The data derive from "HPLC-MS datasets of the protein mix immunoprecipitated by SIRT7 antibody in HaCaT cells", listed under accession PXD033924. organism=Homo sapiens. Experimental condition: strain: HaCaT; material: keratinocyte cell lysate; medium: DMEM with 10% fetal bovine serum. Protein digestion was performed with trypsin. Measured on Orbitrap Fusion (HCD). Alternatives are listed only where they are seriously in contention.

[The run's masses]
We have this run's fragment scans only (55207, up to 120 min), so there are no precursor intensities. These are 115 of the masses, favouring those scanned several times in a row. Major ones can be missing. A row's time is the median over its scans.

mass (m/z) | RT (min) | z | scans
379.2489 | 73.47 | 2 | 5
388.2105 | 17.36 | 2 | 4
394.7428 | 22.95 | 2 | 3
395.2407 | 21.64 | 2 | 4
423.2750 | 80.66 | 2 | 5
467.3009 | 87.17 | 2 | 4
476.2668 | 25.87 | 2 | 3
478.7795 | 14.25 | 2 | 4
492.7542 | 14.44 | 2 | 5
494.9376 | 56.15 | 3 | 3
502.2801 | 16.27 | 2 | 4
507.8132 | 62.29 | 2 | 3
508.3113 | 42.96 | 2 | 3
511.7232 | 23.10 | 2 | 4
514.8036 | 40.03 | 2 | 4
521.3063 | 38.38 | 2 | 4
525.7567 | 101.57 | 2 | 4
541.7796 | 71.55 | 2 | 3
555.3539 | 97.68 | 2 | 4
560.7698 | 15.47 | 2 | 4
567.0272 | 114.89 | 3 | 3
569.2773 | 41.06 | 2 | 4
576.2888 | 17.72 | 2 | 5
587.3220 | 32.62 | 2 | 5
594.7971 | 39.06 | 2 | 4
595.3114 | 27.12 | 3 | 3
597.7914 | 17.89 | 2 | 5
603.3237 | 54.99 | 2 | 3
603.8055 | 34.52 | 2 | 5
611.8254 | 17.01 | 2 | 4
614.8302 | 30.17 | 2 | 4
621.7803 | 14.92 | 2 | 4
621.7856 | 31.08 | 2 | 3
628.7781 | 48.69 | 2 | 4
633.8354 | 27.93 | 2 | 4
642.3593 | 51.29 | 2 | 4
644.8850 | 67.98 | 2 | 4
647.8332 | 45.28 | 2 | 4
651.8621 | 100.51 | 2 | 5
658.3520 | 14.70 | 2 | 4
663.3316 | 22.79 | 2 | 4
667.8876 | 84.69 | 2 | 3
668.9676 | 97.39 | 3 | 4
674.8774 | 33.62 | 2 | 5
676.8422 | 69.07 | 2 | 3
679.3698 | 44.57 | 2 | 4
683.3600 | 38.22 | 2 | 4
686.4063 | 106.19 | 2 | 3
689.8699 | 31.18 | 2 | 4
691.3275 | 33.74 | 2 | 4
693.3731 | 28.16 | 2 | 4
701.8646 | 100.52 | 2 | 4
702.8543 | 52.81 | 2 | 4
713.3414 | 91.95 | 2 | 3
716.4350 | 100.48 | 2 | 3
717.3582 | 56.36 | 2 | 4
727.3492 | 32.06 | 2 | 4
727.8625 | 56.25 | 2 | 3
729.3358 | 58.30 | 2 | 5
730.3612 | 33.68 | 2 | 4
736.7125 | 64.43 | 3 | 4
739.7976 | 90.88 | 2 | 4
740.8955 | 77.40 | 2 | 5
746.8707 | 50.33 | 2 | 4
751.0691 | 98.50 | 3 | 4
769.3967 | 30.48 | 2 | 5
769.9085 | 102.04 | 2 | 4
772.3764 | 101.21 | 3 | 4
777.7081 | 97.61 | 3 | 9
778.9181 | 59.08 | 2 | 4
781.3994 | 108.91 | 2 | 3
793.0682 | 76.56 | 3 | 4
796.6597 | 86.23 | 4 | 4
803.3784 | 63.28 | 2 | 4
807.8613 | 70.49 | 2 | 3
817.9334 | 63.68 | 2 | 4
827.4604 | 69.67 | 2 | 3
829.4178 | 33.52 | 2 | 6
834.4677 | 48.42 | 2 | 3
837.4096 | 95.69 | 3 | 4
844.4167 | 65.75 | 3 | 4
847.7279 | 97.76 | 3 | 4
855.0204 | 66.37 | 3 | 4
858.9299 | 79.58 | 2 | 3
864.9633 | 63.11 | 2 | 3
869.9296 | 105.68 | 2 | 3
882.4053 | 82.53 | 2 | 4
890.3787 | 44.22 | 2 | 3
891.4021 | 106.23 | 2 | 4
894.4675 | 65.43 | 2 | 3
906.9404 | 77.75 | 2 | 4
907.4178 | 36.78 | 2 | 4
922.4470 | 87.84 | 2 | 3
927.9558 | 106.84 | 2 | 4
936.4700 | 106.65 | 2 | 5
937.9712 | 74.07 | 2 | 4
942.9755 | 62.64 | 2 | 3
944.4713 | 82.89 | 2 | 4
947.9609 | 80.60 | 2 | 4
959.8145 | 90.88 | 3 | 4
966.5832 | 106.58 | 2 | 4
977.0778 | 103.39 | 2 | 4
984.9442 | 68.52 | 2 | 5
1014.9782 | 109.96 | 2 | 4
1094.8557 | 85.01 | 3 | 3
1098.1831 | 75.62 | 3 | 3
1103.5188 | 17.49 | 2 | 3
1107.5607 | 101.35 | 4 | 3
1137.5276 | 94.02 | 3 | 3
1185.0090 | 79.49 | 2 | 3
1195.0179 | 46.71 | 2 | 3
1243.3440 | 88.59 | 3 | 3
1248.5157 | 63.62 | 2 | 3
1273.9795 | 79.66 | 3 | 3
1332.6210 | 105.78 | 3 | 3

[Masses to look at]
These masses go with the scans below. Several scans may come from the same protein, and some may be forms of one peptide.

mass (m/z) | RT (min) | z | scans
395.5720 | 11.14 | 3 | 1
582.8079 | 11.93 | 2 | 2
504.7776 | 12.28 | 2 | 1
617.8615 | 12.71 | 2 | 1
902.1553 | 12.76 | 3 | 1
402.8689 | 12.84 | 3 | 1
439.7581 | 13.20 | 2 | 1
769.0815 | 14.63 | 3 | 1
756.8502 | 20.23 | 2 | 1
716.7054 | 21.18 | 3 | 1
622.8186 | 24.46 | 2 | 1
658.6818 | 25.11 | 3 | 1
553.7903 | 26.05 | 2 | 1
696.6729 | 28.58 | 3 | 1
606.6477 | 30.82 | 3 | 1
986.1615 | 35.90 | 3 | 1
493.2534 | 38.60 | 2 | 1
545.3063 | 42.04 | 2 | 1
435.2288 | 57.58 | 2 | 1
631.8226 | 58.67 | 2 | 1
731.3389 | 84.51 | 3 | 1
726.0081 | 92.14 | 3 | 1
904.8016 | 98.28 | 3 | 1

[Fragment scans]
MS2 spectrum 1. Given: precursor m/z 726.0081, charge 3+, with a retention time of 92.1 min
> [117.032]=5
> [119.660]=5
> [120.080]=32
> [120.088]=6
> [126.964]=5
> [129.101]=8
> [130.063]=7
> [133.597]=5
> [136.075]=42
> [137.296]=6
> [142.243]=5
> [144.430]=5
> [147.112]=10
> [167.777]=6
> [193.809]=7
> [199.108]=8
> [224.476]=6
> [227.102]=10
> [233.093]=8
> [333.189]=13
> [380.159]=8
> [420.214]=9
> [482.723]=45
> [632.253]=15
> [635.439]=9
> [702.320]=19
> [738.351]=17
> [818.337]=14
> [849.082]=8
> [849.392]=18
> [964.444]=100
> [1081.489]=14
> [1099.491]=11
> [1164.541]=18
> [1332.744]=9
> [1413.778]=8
Peak identities:
120.080 → Imm-F
129.101 → y1-H2O
136.075 → Imm-Y
147.112 → y1
199.108 → int(PE-CO)
227.102 → int(PE)
333.189 → y2
482.723 → y7 2+
632.253 → int(PEFEE)
702.320 → b6
738.351 → y5
818.337 → int(PEFEEW)
849.392 → b7
964.444 → y7
1081.489 → b9-H2O
1099.491 → b9
1164.541 → y9
Possible peptides: {"NKQEMAFYSLPEFEEWK": "very strong"}
Protein: DNA topoisomerase 2-alpha (TOP2A, P11388)

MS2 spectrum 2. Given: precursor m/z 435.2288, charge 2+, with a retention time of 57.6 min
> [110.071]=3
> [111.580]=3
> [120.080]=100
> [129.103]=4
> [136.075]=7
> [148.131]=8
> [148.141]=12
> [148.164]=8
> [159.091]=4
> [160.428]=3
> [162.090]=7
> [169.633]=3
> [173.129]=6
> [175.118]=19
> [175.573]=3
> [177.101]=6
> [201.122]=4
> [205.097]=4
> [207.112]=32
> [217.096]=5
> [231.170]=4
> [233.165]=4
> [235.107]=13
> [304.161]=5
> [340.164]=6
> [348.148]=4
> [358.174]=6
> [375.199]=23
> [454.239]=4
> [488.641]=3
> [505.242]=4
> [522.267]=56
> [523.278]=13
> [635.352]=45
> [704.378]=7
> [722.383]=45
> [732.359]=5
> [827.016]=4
Peak identities:
120.080 → Imm-F
173.129 → int(SL-CO)
175.118 → y1
201.122 → int(SL)
207.112 → a2
217.096 → b2-H2O
235.107 → b2
304.161 → y2
358.174 → y3-NH3
375.199 → y3
505.242 → y4-NH3
522.267 → y4
635.352 → y5
704.378 → y6-H2O
722.383 → y6
Possible peptides: {"FSLFAER": "very strong"}
Protein: Integrin alpha-6 (ITGA6, P23229)

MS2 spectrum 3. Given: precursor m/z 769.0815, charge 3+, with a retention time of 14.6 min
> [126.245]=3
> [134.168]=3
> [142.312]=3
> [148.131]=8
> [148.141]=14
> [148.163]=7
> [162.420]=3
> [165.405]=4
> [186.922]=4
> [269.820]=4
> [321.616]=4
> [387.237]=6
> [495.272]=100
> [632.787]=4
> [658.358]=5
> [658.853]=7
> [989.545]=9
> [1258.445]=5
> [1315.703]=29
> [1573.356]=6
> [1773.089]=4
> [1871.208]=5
Peak identities: nothing assigned
Possible peptides: no confident match

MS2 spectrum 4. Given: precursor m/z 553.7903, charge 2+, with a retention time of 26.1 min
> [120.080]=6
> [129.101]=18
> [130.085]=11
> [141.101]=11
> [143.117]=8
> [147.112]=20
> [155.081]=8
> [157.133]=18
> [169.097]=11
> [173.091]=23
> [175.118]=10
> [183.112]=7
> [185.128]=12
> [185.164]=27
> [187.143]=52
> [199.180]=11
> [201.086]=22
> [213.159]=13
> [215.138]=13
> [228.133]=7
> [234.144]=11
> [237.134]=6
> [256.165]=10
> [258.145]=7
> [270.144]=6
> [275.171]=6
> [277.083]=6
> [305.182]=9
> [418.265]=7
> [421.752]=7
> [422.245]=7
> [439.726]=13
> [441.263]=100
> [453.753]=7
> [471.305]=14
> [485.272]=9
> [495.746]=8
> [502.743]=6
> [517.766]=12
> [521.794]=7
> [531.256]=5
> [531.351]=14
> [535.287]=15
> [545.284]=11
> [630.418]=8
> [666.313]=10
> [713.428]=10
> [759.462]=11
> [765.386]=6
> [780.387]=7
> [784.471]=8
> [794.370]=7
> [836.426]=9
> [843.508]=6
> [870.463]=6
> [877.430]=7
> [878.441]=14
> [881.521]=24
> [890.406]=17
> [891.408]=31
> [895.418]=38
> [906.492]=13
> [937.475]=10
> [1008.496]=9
Peak identities:
129.101 → y1-H2O
130.085 → y1-NH3
147.112 → y1
173.091 → a2
201.086 → b2
234.144 → y2
305.182 → y3
418.265 → y4
421.752 → y8-CH4SO 2+
453.753 → y8 2+
521.794 → precursor-CH4SO 2+
531.351 → y5
545.284 → precursor-NH3 2+
630.418 → y6
759.462 → y7
906.492 → y8
Possible peptides: {"AEM(ox)EVLLASK": "very strong"}
Protein: Plectin (PLEC, Q15149)
Probably mixed in: LLPAELPAKR/2 at m/z 554.35, with y1 175.118, y4 471.305, y6 713.428, y7 784.471, y8 881.521

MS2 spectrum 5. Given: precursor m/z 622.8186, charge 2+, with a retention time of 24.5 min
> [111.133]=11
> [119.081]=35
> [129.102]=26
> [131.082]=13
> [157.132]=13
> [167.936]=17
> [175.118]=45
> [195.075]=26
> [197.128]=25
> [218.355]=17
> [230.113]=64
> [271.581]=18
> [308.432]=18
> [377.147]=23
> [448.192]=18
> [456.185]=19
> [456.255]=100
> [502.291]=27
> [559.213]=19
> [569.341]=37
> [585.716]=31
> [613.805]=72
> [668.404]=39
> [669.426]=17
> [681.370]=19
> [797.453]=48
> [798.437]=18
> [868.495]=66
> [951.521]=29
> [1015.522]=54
Peak identities:
175.118 → y1
230.113 → b2
377.147 → b3
448.192 → b4
456.255 → y4
559.213 → b5-H2O
569.341 → y5
613.805 → precursor-H2O 2+
668.404 → y6
797.453 → y7
868.495 → y8
951.521 → y9-CH4SO
1015.522 → y9
Possible peptides: {"TQM(ox)AEVLPSPR": "very strong"}
Protein: DNA topoisomerase 2-alpha (TOP2A, P11388)

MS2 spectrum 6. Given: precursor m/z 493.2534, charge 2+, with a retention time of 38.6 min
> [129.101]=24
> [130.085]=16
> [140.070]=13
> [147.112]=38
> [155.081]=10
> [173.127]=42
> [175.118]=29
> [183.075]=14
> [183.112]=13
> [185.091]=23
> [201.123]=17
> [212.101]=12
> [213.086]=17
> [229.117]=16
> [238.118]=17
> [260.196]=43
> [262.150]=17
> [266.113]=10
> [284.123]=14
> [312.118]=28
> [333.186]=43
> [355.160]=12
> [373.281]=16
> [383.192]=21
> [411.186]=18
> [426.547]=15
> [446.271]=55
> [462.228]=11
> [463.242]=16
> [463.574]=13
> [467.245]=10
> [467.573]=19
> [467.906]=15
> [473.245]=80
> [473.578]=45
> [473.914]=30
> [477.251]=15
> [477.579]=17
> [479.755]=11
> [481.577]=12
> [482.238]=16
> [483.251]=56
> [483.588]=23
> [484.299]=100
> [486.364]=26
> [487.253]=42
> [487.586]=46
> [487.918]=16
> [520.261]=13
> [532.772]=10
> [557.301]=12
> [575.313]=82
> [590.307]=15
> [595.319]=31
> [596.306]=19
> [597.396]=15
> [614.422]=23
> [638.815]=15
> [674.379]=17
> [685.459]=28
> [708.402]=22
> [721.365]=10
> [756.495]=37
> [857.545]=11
Peak identities:
155.081 → a2
175.118 → y1
183.075 → b2
262.150 → y2
284.123 → a3
312.118 → b3
333.186 → y3
383.192 → a4
411.186 → b4
446.271 → y4
557.301 → y5-H2O
575.313 → y5
674.379 → y6
Possible peptides: {"(pyro)-QAEVELASR": "very strong"}
Protein: Plectin (PLEC, Q15149)
Probably mixed in: QTAAQLILK/2 at m/z 493.31, with y1 147.112, y2 260.196, y3 373.281, y4 486.364, y5 614.422, y6 685.459, y7 756.495, y8 857.545

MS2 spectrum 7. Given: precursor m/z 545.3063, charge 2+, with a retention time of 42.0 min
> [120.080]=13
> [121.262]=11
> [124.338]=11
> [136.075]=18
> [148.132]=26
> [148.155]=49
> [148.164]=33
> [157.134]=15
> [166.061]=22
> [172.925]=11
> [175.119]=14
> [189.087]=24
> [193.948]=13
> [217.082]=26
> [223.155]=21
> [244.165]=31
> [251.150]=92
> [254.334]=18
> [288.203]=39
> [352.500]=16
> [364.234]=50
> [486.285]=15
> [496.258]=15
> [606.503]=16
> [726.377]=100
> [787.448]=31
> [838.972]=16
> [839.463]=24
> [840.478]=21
Peak identities:
175.119 → y1
223.155 → a2
251.150 → b2
288.203 → y2
364.234 → b3
726.377 → y6
839.463 → y7
Possible peptides: {"IHIPEPDLR": "very strong"}
Protein: Forkhead box protein K1 (FOXK1, P85037)

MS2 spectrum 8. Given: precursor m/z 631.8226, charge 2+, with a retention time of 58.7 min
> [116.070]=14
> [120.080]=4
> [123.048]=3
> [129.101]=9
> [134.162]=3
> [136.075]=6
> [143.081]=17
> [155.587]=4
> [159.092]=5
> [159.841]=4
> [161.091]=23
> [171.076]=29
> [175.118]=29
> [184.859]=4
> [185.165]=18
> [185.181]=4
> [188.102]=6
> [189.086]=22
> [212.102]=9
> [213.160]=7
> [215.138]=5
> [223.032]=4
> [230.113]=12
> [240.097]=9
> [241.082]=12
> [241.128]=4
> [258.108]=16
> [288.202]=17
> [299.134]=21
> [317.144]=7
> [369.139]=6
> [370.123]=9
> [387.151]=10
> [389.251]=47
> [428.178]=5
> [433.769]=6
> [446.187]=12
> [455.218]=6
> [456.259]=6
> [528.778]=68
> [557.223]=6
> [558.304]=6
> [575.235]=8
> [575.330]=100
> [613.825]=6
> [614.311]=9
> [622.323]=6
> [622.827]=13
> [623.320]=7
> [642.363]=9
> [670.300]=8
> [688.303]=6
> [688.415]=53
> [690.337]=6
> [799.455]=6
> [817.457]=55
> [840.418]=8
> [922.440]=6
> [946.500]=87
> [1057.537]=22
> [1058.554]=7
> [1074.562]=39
Peak identities:
159.092 → Imm-W
161.091 → a2
171.076 → b2-H2O
175.118 → y1
189.086 → b2
212.102 → int(TQ-H2O)
215.138 → int(TL)
230.113 → int(TQ)
240.097 → int(QE-H2O)
258.108 → int(QE)
288.202 → y2
299.134 → b3-H2O
317.144 → b3
369.139 → int(QEE-H2O)
387.151 → int(QEE)
389.251 → y3
428.178 → b4-H2O
446.187 → b4
528.778 → y8-H2O 2+
557.223 → b5-H2O
558.304 → y4-NH3
575.235 → b5
575.330 → y4
622.827 → precursor-H2O 2+
623.320 → precursor-NH3 2+
670.300 → b6-H2O
688.303 → b6
688.415 → y5
799.455 → y6-H2O
817.457 → y6
946.500 → y7
1057.537 → y8-NH3
1074.562 → y8
Possible peptides: {"STQEEIWTLR": "very strong"}
Protein: Periplakin (PPL, O60437)

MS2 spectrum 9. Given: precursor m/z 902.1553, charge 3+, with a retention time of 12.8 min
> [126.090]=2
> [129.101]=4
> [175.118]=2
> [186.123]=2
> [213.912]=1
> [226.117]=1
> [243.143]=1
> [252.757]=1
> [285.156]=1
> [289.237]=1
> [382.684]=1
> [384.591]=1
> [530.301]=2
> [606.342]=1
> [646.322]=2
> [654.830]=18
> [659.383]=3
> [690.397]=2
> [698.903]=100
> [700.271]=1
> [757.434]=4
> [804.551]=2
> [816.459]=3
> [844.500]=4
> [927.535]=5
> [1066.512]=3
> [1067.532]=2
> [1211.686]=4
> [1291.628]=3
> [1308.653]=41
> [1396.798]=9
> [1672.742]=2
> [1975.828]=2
Peak identities:
175.118 → y1
646.322 → y11-NH3 2+
654.830 → y11 2+
698.903 → b13 2+
1291.628 → y11-NH3
1308.653 → y11
1396.798 → b13
Possible peptides: {"IINDLLARSIGMVEVNTVDKYQGR": "weak"}
Protein: DNA replication ATP-dependent helicase/nuclease DNA2 (DNA2, P51530), if the peptide is right

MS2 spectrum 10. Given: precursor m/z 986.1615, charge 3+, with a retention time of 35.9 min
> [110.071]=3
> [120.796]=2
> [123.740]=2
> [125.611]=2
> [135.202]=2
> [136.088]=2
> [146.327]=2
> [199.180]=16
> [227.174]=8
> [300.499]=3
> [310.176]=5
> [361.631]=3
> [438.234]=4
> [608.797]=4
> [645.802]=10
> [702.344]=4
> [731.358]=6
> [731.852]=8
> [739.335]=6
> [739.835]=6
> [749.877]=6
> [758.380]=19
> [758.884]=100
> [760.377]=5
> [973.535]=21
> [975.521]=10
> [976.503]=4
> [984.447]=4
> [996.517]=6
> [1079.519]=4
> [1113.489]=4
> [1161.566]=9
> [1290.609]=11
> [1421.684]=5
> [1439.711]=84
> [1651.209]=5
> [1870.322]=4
Peak identities: nothing assigned
Possible peptides: no peptide assigned

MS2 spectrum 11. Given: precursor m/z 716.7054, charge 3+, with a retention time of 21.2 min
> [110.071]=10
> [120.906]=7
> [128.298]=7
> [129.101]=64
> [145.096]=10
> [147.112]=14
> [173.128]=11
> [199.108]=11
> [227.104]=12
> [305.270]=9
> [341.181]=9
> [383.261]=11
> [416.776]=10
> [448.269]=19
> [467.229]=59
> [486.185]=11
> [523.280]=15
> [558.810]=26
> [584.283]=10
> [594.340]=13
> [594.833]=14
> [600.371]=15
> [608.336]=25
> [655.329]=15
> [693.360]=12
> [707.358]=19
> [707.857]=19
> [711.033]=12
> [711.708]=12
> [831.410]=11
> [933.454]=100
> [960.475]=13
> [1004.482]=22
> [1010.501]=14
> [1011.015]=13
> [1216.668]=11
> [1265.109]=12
Peak identities:
129.101 → y1-H2O
147.112 → y1
199.108 → int(PE-CO)
227.104 → int(PE)
448.269 → y4
467.229 → y9 2+
486.185 → int(PESGD)
523.280 → b10 2+
600.371 → b6
608.336 → b12 2+
707.358 → y7
711.033 → precursor-NH3 3+
831.410 → y16 2+
933.454 → y9
1004.482 → y10
1010.501 → y20 2+
Possible peptides: {"KTASVLSKDDVAPESGDTTVK": "strong"}
Protein: Ribosomal L1 domain-containing protein 1 (RSL1D1, O76021)

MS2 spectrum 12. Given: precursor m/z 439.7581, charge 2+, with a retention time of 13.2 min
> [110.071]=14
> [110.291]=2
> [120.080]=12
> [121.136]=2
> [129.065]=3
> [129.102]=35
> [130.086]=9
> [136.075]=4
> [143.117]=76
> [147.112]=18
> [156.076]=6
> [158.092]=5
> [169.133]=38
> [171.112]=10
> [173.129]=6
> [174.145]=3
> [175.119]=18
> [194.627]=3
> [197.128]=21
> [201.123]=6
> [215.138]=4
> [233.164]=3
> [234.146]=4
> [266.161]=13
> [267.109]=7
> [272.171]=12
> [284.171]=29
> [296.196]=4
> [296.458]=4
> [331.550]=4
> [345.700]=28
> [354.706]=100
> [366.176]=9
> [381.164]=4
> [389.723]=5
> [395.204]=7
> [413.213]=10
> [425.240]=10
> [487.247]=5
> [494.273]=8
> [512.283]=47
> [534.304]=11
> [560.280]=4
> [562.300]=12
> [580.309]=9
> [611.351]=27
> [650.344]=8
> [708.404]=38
Peak identities:
110.071 → Imm-H
129.102 → y1-H2O
130.086 → y1-NH3
143.117 → a2
147.112 → y1
169.133 → int(PV-CO)
171.112 → b2
197.128 → int(PV)
266.161 → y2-H2O
267.109 → int(EH)
284.171 → y2
296.196 → int(PVV)
345.700 → y6-H2O 2+
354.706 → y6 2+
366.176 → int(VEH)
395.204 → y3-H2O
413.213 → y3
425.240 → int(PVVE)
494.273 → y4-H2O
512.283 → y4
562.300 → int(PVVEH)
611.351 → y5
708.404 → y6
Possible peptides: {"GIPVVEHK": "very strong"}
Protein: DNA topoisomerase 2-alpha (TOP2A, P11388) (or a close relative)

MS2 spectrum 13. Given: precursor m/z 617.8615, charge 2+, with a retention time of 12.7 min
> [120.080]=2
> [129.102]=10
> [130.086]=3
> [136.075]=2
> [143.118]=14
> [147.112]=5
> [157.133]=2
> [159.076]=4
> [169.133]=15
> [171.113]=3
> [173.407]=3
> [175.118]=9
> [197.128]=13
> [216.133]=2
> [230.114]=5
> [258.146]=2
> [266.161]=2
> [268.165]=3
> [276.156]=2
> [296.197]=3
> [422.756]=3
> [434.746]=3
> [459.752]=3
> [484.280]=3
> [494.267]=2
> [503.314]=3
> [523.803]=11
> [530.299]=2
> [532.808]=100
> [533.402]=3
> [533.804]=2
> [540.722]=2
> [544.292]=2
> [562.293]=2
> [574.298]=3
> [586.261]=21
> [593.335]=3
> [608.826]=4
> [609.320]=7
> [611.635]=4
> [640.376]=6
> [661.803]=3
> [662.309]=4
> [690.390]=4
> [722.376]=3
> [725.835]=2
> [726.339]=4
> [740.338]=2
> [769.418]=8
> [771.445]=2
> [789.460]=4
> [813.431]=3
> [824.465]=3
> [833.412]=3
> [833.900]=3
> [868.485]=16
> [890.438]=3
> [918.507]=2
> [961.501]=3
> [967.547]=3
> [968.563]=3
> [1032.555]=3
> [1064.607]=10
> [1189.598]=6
Against scan 12, the neutral mass is about 356.21 Da heavier. The peaks in common include that scan's b2 and y1. Moved by the same mass: that scan's y2 to 640.376 (y5 here), y3 to 769.418 (y6 here), y4 to 868.485 (y7 here), y5 to 967.547 (y8 here), y6 to 1064.607 (y9 here).
Peak identities:
129.102 → y1-H2O
130.086 → y1-NH3
143.118 → a2
147.112 → y1
169.133 → int(PV-CO)
171.113 → b2
197.128 → int(PV)
258.146 → y2-H2O
266.161 → int(HK)
268.165 → b3
276.156 → y2
296.197 → int(PVV)
434.746 → y7 2+
484.280 → y8 2+
494.267 → int(VEHK)
503.314 → y4
523.803 → y9-H2O 2+
532.808 → y9 2+
562.293 → int(PVVEH)
640.376 → y5
690.390 → int(PVVEHK)
769.418 → y6
868.485 → y7
967.547 → y8
1064.607 → y9
Possible peptides: {"GIPVVEHKVEK": "very strong"}
Protein: DNA topoisomerase 2-alpha (TOP2A, P11388) (or a close relative)

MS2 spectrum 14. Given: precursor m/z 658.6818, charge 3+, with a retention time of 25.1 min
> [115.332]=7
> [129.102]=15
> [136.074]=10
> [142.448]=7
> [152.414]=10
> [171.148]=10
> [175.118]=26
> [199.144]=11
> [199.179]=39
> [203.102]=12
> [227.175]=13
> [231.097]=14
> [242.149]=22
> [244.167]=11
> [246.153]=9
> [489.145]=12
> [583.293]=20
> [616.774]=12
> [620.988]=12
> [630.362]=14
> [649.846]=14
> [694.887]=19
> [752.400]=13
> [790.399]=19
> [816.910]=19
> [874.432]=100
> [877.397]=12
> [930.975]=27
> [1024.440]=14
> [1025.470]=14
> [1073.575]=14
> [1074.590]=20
Peak identities:
175.118 → y1
199.179 → a2
227.175 → b2
489.145 → int(DEDE)
583.293 → y14 3+
620.988 → y15 3+
630.362 → y10 2+
694.887 → y11 2+
752.400 → y12 2+
816.910 → y13 2+
874.432 → y14 2+
930.975 → y15 2+
Possible peptides: {"LLDEDEKRPFVEEAKR": "strong"}
Protein: Transcription factor SOX-15 (SOX15, O60248)

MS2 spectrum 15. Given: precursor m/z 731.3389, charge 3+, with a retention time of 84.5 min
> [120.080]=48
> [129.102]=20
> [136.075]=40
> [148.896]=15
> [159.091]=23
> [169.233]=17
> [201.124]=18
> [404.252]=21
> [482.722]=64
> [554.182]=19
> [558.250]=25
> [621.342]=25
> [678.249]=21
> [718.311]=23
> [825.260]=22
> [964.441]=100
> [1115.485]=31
Against scan 1, this peptide measures about 15.99 Da heavier. Recurring here: that scan's y7 and y7 2+. Moved by the same mass: scan 1's b6 to 718.311, b9 to 1115.485.
Peak identities:
120.080 → Imm-F
129.102 → y1-H2O
136.075 → Imm-Y
159.091 → Imm-W
201.124 → int(SL)
482.722 → y7 2+
558.250 → b9 2+
718.311 → b6
964.441 → y7
1115.485 → b9
Possible peptides: {"NKQEM(ox)AFYSLPEFEEWK": "weak"}
Protein: DNA topoisomerase 2-alpha (TOP2A, P11388), if the peptide is right

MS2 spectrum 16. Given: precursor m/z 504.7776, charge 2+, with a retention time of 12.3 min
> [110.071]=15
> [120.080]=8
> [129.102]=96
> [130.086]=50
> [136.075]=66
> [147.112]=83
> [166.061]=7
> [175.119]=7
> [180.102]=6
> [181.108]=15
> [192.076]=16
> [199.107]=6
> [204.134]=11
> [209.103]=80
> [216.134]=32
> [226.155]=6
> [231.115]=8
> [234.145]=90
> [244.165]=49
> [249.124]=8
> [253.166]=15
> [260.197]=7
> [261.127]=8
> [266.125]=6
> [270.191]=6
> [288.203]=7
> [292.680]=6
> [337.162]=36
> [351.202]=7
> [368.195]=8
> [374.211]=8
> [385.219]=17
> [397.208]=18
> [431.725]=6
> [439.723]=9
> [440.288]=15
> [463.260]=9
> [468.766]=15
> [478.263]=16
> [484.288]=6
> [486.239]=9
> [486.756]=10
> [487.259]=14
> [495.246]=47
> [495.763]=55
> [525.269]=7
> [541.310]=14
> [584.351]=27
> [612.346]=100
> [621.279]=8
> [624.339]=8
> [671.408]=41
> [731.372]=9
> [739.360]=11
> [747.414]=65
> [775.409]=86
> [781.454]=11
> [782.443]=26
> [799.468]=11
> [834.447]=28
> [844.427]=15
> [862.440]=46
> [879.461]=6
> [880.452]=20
Peak identities:
129.102 → y1-H2O
130.086 → y1-NH3
136.075 → Imm-Y
147.112 → y1
216.134 → y2-H2O
234.145 → y2
253.166 → b2-NH3
270.191 → b2
368.195 → b3-NH3
385.219 → b3
397.208 → y3
431.725 → b8 2+
439.723 → y8-NH3 2+
484.288 → b4
525.269 → y5
541.310 → b5
584.351 → a6
612.346 → b6
624.339 → y6
739.360 → y7
747.414 → a7
775.409 → b7
834.447 → a8
844.427 → b8-H2O
862.440 → b8
Possible peptides: {"LRDVGAYSK": "very strong"}
Protein: Plectin (PLEC, Q15149)

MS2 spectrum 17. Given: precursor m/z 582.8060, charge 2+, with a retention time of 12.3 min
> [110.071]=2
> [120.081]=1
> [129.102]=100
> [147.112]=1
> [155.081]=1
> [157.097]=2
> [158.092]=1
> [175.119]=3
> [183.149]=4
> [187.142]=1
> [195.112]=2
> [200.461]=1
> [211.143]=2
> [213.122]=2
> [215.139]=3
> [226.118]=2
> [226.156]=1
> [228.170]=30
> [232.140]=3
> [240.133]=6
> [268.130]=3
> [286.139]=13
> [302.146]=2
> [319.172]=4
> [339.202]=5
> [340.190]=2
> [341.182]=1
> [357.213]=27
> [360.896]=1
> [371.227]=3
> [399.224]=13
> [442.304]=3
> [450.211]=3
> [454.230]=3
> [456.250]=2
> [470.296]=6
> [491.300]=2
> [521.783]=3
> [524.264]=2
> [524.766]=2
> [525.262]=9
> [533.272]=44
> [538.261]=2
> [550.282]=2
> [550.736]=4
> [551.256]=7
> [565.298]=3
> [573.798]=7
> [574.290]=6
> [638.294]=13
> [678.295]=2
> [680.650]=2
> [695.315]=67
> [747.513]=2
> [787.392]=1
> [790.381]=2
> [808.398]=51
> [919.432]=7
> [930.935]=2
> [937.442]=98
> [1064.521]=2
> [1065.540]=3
Peak identities:
158.092 → y1-NH3
175.119 → y1
211.143 → b2-NH3
228.170 → b2
232.140 → y2
302.146 → y3-NH3
319.172 → y3
339.202 → b3-H2O
340.190 → b3-NH3
357.213 → b3
371.227 → int(KEI)
442.304 → a4
450.211 → y4
470.296 → b4
524.264 → y10-H2O 2+
533.272 → y10 2+
551.256 → y5
573.798 → precursor-H2O 2+
574.290 → precursor-NH3 2+
638.294 → y6
678.295 → y7-NH3
695.315 → y7
790.381 → y8-H2O
808.398 → y8
919.432 → y9-H2O
937.442 → y9
1065.540 → y10
Possible peptides: {"VKEIGSTMSGR": "very strong"}
Protein: Histone deacetylase complex subunit SAP18 (SAP18, O00422)

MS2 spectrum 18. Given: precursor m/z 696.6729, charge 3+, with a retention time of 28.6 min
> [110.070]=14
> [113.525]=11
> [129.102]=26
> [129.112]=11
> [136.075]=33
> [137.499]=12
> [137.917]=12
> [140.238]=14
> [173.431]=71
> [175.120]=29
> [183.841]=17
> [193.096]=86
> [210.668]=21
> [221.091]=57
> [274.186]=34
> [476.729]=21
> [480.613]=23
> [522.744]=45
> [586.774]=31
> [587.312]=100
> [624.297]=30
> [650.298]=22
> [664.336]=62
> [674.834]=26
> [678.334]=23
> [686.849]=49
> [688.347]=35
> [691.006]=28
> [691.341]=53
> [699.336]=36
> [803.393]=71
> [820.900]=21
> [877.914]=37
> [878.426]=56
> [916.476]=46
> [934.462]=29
Peak identities:
110.070 → Imm-H
136.075 → Imm-Y
175.120 → y1
193.096 → a2
221.091 → b2
274.186 → y2
522.744 → b9 2+
586.774 → b10 2+
587.312 → y5
691.006 → precursor-NH3 3+
691.341 → b6
699.336 → y12 2+
803.393 → y7
820.900 → y14 2+
877.914 → y15 2+
916.476 → y8
934.462 → y16 2+
Possible peptides: {"GYLNKDTHDQLSEPSEVR": "very strong"}
Protein: Plectin (PLEC, Q15149)

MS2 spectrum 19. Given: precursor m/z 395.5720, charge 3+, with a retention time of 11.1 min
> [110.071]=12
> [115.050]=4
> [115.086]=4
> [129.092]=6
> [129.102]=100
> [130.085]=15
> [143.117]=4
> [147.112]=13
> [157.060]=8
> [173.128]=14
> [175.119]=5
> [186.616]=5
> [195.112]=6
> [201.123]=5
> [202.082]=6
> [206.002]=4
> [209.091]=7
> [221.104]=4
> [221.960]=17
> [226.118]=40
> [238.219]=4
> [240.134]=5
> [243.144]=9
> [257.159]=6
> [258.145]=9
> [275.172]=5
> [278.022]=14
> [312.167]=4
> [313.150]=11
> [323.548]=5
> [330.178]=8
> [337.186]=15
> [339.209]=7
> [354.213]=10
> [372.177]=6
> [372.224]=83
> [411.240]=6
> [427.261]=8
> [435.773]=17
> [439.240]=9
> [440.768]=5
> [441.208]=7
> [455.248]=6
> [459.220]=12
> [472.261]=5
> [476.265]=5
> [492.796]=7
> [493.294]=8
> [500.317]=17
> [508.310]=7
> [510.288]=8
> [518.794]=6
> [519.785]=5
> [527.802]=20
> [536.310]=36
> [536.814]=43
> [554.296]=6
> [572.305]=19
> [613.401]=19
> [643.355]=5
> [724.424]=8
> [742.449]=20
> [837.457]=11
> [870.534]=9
Peak identities:
129.102 → y1-H2O
130.085 → y1-NH3
147.112 → y1
173.128 → a2
186.616 → y3 2+
201.123 → b2
202.082 → int(SN)
226.118 → int(PQ)
243.144 → int(NK)
257.159 → y2-H2O
258.145 → y2-NH3
275.172 → y2
312.167 → int(SNK-H2O)
330.178 → int(SNK)
354.213 → y3-H2O
372.224 → y3
427.261 → y7-NH3 2+
435.773 → y7 2+
459.220 → int(SNKE)
492.796 → y8 2+
493.294 → y8 2+ iso1
500.317 → y4
527.802 → y9-NH3 2+
536.310 → y9 2+
536.814 → y9 2+ iso1
554.296 → b5-H2O
572.305 → b5
613.401 → y5
724.424 → y6-H2O
742.449 → y6
870.534 → y7
Possible peptides: {"LSNKELKPQK": "very strong"}
Protein: DNA topoisomerase 2-alpha (TOP2A, P11388)

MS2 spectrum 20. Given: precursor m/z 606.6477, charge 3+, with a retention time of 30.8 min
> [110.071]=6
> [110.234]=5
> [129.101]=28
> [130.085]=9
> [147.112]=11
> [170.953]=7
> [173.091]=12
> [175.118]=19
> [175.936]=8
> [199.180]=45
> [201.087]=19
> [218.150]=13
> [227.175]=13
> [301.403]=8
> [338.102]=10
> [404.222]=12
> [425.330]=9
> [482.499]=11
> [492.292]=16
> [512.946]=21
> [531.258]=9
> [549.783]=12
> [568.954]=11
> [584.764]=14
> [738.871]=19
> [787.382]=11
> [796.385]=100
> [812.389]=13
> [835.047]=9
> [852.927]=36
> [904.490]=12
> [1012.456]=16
Compared with scan 14, the neutral mass is about 156.10 Da lighter. Recurring here: scan 14's b2. Shifted by that mass, divided by the ion's charge: scan 14's y13 2+ to 738.871 (y12 2+ here), y14 2+ to 796.385 (y13 2+ here), y14 3+ to 531.258 (y13 3+ here), y15 2+ to 852.927 (y14 2+ here), y15 3+ to 568.954 (y14 3+ here).
Peak identities:
129.101 → y1-H2O
130.085 → y1-NH3
147.112 → y1
173.091 → int(EA-CO)
199.180 → a2
201.087 → int(EA)
218.150 → y2
227.175 → b2
531.258 → y13 3+
568.954 → y14 3+
738.871 → y12 2+
787.382 → y13-H2O 2+
796.385 → y13 2+
852.927 → y14 2+
Possible peptides: {"LLDEDEKRPFVEEAK": "strong"}
Protein: Transcription factor SOX-15 (SOX15, O60248)

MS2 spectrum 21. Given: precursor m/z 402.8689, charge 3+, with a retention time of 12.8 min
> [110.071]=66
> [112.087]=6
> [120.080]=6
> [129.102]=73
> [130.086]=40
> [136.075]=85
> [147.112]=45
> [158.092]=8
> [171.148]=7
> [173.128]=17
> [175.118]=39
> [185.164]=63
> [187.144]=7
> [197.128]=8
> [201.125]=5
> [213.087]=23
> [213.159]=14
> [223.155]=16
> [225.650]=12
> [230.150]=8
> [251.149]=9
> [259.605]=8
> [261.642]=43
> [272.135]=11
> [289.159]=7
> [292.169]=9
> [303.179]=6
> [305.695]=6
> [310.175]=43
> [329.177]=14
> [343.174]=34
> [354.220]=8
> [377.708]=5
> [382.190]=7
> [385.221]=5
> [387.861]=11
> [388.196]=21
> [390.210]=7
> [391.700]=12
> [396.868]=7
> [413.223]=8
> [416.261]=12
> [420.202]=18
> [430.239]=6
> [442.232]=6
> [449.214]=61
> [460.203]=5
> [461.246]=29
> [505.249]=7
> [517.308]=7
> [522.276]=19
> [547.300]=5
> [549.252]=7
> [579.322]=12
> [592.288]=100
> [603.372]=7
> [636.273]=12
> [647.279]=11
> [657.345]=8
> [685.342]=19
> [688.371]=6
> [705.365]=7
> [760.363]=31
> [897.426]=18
Peak identities:
110.071 → Imm-H
112.087 → Imm-R-NH3
129.102 → y1-H2O
130.086 → y1-NH3
136.075 → Imm-Y
147.112 → y1
213.087 → int(PD)
223.155 → a2
251.149 → b2
261.642 → b4 2+
272.135 → int(RD)
310.175 → y2
343.174 → b5 2+
385.221 → int(LRD)
391.700 → b6 2+
449.214 → b7 2+
505.249 → b4-NH3
522.276 → b4
657.345 → a5
685.342 → b5
897.426 → b7
Possible peptides: {"HLRDYPDYK": "very strong"}
Protein: Transcription factor SOX-15 (SOX15, O60248)

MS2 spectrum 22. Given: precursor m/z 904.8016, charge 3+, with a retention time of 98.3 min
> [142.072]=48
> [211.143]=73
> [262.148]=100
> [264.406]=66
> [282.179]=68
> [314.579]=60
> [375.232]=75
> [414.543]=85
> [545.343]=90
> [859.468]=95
Peak identities:
211.143 → int(PL)
262.148 → y2
375.232 → y3
545.343 → y5
859.468 → y8
Possible peptides: {"ETPLKPIPVEALC[+71.0371]DFEGEQGLISR": "weak"}
Protein: Periplakin (PPL, O60437), if the peptide is right

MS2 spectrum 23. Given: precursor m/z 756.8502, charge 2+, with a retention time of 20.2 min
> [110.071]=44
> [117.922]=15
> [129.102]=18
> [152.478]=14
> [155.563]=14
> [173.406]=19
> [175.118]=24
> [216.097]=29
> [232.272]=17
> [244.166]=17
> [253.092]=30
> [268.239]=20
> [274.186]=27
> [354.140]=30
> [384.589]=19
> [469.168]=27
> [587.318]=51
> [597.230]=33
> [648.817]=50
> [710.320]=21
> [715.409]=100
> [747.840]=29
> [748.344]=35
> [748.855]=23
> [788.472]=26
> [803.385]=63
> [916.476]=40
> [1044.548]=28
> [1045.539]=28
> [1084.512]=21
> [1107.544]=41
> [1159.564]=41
Relative to scan 18, this peptide measures about 575.31 Da lighter. The peaks in common include that scan's y1, y2, y5, y7 and y8.
Peak identities:
110.071 → Imm-H
175.118 → y1
253.092 → int(HD)
274.186 → y2
354.140 → b3
469.168 → b4
587.318 → y5
597.230 → b5
648.817 → y11 2+
710.320 → b6
747.840 → precursor-H2O 2+
748.344 → precursor-NH3 2+
803.385 → y7
916.476 → y8
1044.548 → y9
1159.564 → y10
Possible peptides: {"DTHDQLSEPSEVR": "very strong"}
Protein: Plectin (PLEC, Q15149)

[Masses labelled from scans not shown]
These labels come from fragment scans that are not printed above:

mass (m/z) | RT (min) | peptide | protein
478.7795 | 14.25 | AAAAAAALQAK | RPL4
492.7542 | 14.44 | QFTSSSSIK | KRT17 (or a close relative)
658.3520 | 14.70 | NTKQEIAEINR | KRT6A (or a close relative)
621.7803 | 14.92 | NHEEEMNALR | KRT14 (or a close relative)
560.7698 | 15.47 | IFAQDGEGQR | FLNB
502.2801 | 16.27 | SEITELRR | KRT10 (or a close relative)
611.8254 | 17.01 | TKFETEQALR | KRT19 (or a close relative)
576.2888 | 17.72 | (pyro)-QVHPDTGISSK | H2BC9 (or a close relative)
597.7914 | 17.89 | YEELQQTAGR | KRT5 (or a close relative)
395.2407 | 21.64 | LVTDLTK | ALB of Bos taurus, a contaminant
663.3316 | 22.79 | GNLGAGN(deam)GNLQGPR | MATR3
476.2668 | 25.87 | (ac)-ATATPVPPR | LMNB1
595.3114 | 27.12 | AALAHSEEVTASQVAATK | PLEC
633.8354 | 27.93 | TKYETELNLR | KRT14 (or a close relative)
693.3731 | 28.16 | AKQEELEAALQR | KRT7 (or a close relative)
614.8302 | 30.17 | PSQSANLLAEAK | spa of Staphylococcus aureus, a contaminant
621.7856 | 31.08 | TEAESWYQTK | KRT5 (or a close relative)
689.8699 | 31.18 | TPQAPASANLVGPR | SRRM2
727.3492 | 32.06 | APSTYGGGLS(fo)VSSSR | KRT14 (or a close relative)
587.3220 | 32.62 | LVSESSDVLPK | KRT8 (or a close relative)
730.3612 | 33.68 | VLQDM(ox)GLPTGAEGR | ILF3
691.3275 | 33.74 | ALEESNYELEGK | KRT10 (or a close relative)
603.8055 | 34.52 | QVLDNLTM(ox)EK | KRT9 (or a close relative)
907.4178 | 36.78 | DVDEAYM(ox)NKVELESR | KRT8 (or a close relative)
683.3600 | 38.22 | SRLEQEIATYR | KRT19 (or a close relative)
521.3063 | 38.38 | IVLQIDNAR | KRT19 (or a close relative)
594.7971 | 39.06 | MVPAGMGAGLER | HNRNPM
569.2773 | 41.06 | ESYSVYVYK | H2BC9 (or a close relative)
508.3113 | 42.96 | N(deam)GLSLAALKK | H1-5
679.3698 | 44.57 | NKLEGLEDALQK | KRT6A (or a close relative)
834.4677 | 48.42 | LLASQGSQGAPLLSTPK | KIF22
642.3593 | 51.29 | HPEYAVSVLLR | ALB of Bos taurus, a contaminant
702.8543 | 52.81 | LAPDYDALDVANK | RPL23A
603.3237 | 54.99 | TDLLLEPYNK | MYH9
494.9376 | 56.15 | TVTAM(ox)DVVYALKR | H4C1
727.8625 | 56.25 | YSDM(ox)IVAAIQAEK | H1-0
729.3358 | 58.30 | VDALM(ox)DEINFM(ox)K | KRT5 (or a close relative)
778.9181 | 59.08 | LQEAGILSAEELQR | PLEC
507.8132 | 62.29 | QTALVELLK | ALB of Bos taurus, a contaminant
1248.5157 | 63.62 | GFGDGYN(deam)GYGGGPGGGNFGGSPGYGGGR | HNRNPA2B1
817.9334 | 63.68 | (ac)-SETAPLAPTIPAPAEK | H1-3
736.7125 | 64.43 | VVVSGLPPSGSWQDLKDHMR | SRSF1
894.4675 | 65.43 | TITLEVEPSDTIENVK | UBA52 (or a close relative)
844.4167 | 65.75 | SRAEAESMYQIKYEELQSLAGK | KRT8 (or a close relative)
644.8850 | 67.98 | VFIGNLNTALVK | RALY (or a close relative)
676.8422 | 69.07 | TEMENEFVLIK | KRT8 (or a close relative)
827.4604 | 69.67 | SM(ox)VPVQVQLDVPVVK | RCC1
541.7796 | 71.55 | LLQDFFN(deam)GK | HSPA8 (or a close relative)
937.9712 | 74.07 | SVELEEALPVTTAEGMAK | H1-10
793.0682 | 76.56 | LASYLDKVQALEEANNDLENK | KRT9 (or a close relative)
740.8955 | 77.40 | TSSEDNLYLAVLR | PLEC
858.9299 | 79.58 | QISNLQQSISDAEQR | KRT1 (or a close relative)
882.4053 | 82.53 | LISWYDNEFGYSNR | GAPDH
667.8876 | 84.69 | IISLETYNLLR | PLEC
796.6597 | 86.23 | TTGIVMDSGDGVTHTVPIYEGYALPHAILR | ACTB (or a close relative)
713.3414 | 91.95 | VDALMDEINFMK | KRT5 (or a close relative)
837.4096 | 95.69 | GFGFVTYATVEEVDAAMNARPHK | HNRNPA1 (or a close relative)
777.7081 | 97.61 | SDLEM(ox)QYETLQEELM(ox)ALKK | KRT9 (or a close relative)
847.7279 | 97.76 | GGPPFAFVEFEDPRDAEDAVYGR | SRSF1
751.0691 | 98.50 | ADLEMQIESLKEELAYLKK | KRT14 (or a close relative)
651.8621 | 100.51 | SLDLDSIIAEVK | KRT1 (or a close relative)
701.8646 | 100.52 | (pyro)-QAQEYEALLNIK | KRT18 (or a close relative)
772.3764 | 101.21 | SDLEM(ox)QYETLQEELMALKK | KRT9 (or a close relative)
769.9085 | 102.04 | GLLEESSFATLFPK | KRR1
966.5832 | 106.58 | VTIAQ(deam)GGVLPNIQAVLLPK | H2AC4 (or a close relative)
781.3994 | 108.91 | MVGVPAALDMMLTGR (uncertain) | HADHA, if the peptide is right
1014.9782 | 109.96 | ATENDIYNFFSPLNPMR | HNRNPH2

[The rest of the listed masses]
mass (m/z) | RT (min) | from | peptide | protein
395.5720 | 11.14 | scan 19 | LSNKELKPQK | TOP2A
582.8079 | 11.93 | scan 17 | VKEIGSTMSGR | SAP18
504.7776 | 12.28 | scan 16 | LRDVGAYSK | PLEC
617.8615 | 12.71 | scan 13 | GIPVVEHKVEK | TOP2A (or a close relative)
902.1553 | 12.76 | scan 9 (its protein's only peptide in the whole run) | IINDLLARSIGMVEVNTVDKYQGR (uncertain) | DNA2, if the peptide is right (rests on one peptide)
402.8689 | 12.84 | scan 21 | HLRDYPDYK | SOX15
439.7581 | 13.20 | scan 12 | GIPVVEHK | TOP2A (or a close relative)
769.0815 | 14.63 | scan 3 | unlabelled | -
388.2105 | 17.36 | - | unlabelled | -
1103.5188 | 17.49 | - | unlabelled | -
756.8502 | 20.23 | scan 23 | DTHDQLSEPSEVR | PLEC
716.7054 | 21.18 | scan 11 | KTASVLSKDDVAPESGDTTVK | RSL1D1
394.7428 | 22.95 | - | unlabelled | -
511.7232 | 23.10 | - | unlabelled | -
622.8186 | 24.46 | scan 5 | TQM(ox)AEVLPSPR | TOP2A
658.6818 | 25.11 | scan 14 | LLDEDEKRPFVEEAKR | SOX15
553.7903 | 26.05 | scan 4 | AEM(ox)EVLLASK | PLEC
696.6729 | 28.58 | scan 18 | GYLNKDTHDQLSEPSEVR | PLEC
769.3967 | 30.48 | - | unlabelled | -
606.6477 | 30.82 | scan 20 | LLDEDEKRPFVEEAK | SOX15
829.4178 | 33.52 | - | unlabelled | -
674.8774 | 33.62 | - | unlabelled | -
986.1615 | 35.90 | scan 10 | unlabelled | -
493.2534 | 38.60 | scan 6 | (pyro)-QAEVELASR | PLEC
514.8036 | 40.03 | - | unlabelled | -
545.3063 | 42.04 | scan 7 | IHIPEPDLR | FOXK1
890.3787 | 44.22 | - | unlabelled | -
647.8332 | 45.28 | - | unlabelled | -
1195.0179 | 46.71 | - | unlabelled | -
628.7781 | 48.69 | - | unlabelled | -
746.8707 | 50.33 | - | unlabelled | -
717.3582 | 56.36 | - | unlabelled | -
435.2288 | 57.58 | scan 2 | FSLFAER | ITGA6
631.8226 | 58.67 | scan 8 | STQEEIWTLR | PPL
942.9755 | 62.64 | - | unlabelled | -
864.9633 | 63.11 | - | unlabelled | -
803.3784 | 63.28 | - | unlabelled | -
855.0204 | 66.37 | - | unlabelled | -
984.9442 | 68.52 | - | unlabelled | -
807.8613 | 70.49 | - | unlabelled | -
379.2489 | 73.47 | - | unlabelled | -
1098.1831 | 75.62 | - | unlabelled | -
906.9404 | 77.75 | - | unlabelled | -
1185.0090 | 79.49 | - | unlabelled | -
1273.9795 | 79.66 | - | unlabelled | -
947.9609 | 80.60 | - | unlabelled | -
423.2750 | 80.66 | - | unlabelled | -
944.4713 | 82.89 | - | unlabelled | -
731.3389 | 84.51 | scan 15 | NKQEM(ox)AFYSLPEFEEWK (uncertain) | TOP2A, if the peptide is right
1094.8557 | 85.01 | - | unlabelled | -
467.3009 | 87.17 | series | likely an ethoxylated polymer, in a series with steps of C2H4O | -
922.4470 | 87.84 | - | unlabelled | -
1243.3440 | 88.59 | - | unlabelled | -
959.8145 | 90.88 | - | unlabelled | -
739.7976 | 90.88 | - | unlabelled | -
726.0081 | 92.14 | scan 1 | NKQEMAFYSLPEFEEWK | TOP2A
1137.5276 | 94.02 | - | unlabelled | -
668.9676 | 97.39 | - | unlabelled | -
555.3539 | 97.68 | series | likely an ethoxylated polymer, in a series with steps of C2H4O | -
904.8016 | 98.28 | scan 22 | ETPLKPIPVEALC[+71.0371]DFEGEQGLISR (uncertain) | PPL, if the peptide is right
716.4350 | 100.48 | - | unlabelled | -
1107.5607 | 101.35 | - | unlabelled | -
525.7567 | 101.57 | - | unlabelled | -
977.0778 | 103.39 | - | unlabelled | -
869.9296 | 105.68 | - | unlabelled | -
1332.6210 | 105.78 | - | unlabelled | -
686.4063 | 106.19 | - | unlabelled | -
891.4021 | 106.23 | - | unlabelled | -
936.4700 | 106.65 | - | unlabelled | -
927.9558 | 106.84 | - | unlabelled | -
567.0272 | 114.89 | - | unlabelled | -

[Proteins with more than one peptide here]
- Scans 1, 5, 12, 13 and 19: 5 peptides of DNA topoisomerase 2-alpha (TOP2A, P11388). These scans cover residues 124-134, 583-599, 1205-1215 and 1364-1373 of its 1531 residues. 2 of the peptides could also come from a close relative. Scan 15 may belong here too.
- Scans 4, 6, 16, 18 and 23: 5 peptides of Plectin (PLEC, Q15149). These scans cover residues 1649-1657, 1899-1908, 3964-3981 and 4562-4570 of its 4684 residues.
- Scans 14, 20 and 21: 3 peptides of Transcription factor SOX-15 (SOX15, O60248). These scans cover residues 89-104 and 109-117 of its 233 residues.